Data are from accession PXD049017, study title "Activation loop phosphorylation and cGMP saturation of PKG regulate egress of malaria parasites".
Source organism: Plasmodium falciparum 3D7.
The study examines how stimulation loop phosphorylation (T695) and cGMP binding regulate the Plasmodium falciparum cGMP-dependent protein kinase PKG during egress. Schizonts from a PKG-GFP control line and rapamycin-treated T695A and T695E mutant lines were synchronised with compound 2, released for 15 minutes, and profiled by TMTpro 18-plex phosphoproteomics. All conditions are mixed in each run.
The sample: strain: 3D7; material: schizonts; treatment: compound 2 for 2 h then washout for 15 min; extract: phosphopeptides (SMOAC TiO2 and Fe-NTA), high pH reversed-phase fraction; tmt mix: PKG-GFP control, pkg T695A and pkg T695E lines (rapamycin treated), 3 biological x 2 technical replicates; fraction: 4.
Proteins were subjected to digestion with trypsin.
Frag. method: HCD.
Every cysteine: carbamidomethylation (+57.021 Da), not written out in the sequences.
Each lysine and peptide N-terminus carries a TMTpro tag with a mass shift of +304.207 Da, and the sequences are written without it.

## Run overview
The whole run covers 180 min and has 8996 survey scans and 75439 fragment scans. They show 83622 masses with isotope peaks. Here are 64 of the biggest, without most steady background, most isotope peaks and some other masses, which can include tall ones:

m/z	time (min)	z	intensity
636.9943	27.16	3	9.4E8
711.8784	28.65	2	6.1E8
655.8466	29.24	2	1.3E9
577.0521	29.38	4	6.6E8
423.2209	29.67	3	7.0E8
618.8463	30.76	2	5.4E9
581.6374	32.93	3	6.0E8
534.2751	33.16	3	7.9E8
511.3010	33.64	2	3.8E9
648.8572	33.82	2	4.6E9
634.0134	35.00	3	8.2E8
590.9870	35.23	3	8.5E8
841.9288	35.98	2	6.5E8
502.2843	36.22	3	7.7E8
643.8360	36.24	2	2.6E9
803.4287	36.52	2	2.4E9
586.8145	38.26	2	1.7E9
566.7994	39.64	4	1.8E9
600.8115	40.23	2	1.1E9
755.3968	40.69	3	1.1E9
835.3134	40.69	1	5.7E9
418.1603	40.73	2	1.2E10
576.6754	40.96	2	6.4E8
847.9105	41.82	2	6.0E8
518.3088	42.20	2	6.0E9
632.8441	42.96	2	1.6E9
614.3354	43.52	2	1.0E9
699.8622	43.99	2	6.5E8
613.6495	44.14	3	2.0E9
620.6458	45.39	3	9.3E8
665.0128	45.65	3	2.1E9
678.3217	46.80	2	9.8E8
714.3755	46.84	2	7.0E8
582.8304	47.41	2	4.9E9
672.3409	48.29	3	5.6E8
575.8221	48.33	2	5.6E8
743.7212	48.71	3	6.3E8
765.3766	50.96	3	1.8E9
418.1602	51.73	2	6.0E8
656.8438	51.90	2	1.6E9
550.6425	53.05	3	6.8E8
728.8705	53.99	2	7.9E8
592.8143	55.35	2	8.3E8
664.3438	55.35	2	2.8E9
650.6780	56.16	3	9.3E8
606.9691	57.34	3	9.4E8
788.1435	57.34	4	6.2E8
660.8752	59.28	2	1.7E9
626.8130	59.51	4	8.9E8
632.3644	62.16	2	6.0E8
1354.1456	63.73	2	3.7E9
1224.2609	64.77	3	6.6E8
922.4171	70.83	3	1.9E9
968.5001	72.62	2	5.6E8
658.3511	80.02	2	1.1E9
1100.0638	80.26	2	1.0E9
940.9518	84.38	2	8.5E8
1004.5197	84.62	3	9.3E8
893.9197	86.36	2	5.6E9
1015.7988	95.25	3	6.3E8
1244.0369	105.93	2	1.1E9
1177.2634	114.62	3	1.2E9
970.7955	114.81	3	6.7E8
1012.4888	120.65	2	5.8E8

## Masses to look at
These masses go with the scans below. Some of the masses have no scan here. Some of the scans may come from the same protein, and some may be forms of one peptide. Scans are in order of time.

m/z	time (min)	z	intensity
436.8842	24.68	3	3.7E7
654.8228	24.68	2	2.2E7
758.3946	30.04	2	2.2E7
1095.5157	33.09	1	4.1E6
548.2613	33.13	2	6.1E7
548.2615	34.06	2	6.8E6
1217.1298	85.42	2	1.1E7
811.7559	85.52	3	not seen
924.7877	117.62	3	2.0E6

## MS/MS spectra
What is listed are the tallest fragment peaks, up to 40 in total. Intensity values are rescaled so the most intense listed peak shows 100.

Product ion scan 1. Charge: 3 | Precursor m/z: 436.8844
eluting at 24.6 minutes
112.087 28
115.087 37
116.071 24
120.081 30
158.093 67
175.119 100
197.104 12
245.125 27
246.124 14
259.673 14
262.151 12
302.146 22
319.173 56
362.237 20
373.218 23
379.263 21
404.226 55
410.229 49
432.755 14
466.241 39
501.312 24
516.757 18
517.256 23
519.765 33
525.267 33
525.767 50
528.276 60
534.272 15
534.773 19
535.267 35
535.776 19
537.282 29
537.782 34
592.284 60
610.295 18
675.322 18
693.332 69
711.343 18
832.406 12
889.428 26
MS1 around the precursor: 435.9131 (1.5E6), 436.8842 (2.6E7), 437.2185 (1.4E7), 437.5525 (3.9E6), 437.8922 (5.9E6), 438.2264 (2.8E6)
Peptide: GRTGS[Phospho]FGSR
Match confidence: probable
Alternatives: GRT[Phospho]GSFGSR - outside chance
Too few site-determining ions to place the modification firmly.
Source protein: Uncharacterized protein (PF3D7_0210900, O96191)
Fragments explained for the first candidate: immonium R-NH3 (112.087), immonium F (120.081), y1-NH3 (158.093), y1 (175.119), y2-NH3 (245.125), b2++ (259.673), y2 (262.151), y3-NH3 (302.146), y3 (319.173), b1 (362.237), b5-H3PO4++ (373.218), parent-H3PO4+++ (404.226), y4 (466.241), b2-NH3 (501.312), y5-H3PO4 (535.267), y6-H3PO4 (592.284), y7-H3PO4 (693.332)

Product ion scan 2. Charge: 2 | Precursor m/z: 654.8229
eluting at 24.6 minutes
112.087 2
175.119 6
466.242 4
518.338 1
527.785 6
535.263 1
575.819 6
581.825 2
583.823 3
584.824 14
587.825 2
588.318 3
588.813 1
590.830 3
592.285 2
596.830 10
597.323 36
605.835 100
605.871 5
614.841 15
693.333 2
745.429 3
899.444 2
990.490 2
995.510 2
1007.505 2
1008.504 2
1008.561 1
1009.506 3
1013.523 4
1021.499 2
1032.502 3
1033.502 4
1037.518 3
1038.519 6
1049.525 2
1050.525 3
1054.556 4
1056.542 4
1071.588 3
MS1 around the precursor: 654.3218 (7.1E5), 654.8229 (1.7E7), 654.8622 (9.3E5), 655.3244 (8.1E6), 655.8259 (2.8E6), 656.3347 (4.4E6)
Peptide: GRTGS[Phospho]FGSR
Match confidence: probable
Source protein: Uncharacterized protein (PF3D7_0210900, O96191)
Peaks accounted for: immonium R-NH3 (112.087), y1 (175.119), y4 (466.242), b2 (518.338), y5-H3PO4 (535.263), y6-H3PO4 (592.285), parent-H3PO4++ (605.835), y7-H3PO4 (693.333), b5-H3PO4 (745.429), b6 (990.490)

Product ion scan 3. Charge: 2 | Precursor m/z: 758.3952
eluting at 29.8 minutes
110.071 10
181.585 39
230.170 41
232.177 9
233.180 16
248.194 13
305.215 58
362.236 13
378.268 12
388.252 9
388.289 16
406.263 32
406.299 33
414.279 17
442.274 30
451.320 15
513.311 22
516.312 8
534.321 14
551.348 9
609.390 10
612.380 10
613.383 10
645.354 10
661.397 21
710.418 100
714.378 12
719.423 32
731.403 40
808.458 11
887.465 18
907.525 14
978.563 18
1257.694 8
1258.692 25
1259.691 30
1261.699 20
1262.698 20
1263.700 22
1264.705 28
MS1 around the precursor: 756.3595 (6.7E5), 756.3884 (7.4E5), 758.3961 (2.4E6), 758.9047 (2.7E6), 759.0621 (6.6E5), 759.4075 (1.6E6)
Peptide: unknown

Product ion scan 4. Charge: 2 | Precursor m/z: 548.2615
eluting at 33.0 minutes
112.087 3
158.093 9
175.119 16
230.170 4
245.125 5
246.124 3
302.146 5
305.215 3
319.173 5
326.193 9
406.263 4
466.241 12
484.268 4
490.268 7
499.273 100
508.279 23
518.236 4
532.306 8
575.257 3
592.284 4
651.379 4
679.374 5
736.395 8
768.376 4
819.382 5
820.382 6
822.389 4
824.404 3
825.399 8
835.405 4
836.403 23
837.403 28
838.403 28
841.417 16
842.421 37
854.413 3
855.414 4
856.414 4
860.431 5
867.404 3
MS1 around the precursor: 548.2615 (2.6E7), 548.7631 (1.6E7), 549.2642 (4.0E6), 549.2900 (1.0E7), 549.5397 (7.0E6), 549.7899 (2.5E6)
Compared with scan 1, this peptide measures about 213.12 Da lighter. The peaks in common include scan 1's y1, y3 and y4.
Peptide: TGS[Phospho]FGSR
Match confidence: probable
Source protein: Uncharacterized protein (PF3D7_0210900, O96191)
Peaks accounted for: immonium R-NH3 (112.087), y1-NH3 (158.093), y1 (175.119), y2-NH3 (245.125), y3-NH3 (302.146), tag ion (305.215), y3 (319.173), b1 (406.263), y4 (466.241), parent-H3PO4++ (499.273), b3-H3PO4 (532.306), y6-H3PO4 (592.284), b4-H3PO4 (679.374), b5-H3PO4 (736.395)

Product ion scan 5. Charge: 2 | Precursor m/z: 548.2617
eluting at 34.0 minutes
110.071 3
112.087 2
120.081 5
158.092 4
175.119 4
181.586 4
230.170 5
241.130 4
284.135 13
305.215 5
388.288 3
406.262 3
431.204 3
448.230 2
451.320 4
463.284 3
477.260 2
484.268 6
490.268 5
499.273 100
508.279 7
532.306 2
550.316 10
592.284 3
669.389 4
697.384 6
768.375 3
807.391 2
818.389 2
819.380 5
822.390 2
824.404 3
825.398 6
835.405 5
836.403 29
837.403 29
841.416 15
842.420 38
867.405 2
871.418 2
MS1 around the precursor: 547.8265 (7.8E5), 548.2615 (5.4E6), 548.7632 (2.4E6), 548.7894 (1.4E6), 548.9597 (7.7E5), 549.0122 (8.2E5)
Peptide: TGSFGS[Phospho]R
Match confidence: secure
Source protein: Uncharacterized protein (PF3D7_0210900, O96191)
Peaks accounted for: immonium R-NH3 (112.087), immonium F (120.081), y1-NH3 (158.092), y1 (175.119), tag ion (305.215), b1 (406.262), y4-H3PO4 (448.230), b2 (463.284), parent-H3PO4++ (499.273), b3-H2O (532.306), b3 (550.316), y6-H3PO4 (592.284), a4 (669.389), b4 (697.384)

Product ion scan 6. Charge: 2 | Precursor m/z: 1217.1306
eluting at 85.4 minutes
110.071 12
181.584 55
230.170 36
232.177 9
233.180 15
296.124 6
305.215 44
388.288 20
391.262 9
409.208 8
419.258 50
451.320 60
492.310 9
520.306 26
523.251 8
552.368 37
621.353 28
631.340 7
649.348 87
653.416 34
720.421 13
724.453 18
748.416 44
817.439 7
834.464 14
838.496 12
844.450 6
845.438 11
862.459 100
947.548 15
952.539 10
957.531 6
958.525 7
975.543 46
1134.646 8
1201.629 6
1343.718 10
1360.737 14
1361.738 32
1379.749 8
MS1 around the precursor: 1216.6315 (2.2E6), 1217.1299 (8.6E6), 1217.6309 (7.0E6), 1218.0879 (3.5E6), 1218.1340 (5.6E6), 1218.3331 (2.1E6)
Peptide: NTEVNLPES[Phospho]LNNATTK
Match confidence: secure
Source protein: Uncharacterized protein (PF3D7_0210900, O96191)
Peaks accounted for: tag ion (305.215), a1 (391.262), b1 (419.258), y1 (451.320), a2 (492.310), b2 (520.306), y2 (552.368), a3 (621.353), b3-H2O (631.340), b3 (649.348), y3 (653.416), a4 (720.421), y4 (724.453), b4 (748.416), a5 (834.464), y5 (838.496), b5-H2O (844.450), b5-NH3 (845.438), b5 (862.459), a6 (947.548), y6 (952.539), b6-H2O (957.531), b6-NH3 (958.525), b6 (975.543), y8-H3PO4 (1134.646), b8 (1201.629), y10-H3PO4 (1360.737)

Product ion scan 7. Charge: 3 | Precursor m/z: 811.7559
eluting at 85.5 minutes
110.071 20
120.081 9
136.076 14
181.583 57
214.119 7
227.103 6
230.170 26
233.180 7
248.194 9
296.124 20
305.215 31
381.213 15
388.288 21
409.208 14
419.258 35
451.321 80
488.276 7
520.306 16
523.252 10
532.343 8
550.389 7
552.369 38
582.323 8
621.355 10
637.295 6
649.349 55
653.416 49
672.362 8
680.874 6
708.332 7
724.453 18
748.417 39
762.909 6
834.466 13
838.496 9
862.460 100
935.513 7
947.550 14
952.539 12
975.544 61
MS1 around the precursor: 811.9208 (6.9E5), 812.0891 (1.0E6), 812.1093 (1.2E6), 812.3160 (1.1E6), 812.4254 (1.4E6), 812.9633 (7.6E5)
Same neutral mass as scan 6, in a different charge state and at about the same time. The peaks in common include that scan's b5, b6, y1, y2, y3, y4, y5 and y6.
Peptide: NTEVNLPES[Phospho]LNNATTK
Match confidence: secure
Source protein: Uncharacterized protein (PF3D7_0210900, O96191)
Peaks accounted for: VN internal (214.119), PE internal (227.103), tag ion (305.215), b1 (419.258), y1 (451.321), b2 (520.306), y2 (552.369), a3 (621.355), b3 (649.349), y3 (653.416), y10-H3PO4++ (680.874), y4 (724.453), b4 (748.417), a5 (834.466), y5 (838.496), b5 (862.460), y6-NH3 (935.513), a6 (947.550), y6 (952.539), b6 (975.544)

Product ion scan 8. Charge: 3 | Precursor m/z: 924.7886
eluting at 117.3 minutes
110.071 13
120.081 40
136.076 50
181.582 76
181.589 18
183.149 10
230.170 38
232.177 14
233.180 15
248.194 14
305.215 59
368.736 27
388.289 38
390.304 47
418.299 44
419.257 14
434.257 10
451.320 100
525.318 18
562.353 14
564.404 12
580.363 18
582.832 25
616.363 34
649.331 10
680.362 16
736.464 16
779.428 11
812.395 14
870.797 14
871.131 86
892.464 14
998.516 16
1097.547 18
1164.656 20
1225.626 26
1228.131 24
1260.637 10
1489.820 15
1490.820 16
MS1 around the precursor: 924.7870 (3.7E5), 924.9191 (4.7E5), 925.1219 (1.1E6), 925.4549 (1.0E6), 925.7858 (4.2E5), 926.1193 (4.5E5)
Peptide: IM[Oxidation]DY[Phospho]LSCPLDDVVDREK
Match confidence: uncertain
Alternatives: IM[Oxidation]DYLS[Phospho]CPLDDVVDREK - uncertain
Too few site-determining ions to place the modification firmly.
Source protein: Uncharacterized protein (PF3D7_0210900, O96191)
Fragments explained for the first candidate: immonium Y (136.076), tag ion (305.215), y3++ (368.736), a1 (390.304), b1 (418.299), y1 (451.320), y6++ (525.318), y2-H2O (562.353), y2 (580.363), y7++ (582.832), b3-CH4SO (616.363), b3 (680.362), y3 (736.464), y7 (1164.656), y10 (1489.820), y10 iso1 (1490.820)

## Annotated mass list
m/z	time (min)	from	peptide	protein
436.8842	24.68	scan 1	GRTGS[Phospho]FGSR (site uncertain)	Uncharacterized protein (O96191)
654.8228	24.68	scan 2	GRTGS[Phospho]FGSR	Uncharacterized protein (O96191)
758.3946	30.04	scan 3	unknown	-
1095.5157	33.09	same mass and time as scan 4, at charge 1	TGS[Phospho]FGSR	Uncharacterized protein (O96191)
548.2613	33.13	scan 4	TGS[Phospho]FGSR	Uncharacterized protein (O96191)
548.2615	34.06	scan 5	TGSFGS[Phospho]R	Uncharacterized protein (O96191)
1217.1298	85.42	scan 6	NTEVNLPES[Phospho]LNNATTK	Uncharacterized protein (O96191)
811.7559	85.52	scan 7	NTEVNLPES[Phospho]LNNATTK	Uncharacterized protein (O96191)
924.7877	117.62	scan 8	IM[Oxidation]DY[Phospho]LSCPLDDVVDREK (site uncertain)	Uncharacterized protein (O96191)

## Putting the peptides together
- Scans 1, 2, 4, 5, 6, 7 and 8: 4 peptides of Uncharacterized protein (PF3D7_0210900, O96191). These scans cover residues 8-24, 107-115 and 267-282 of its 284 residues.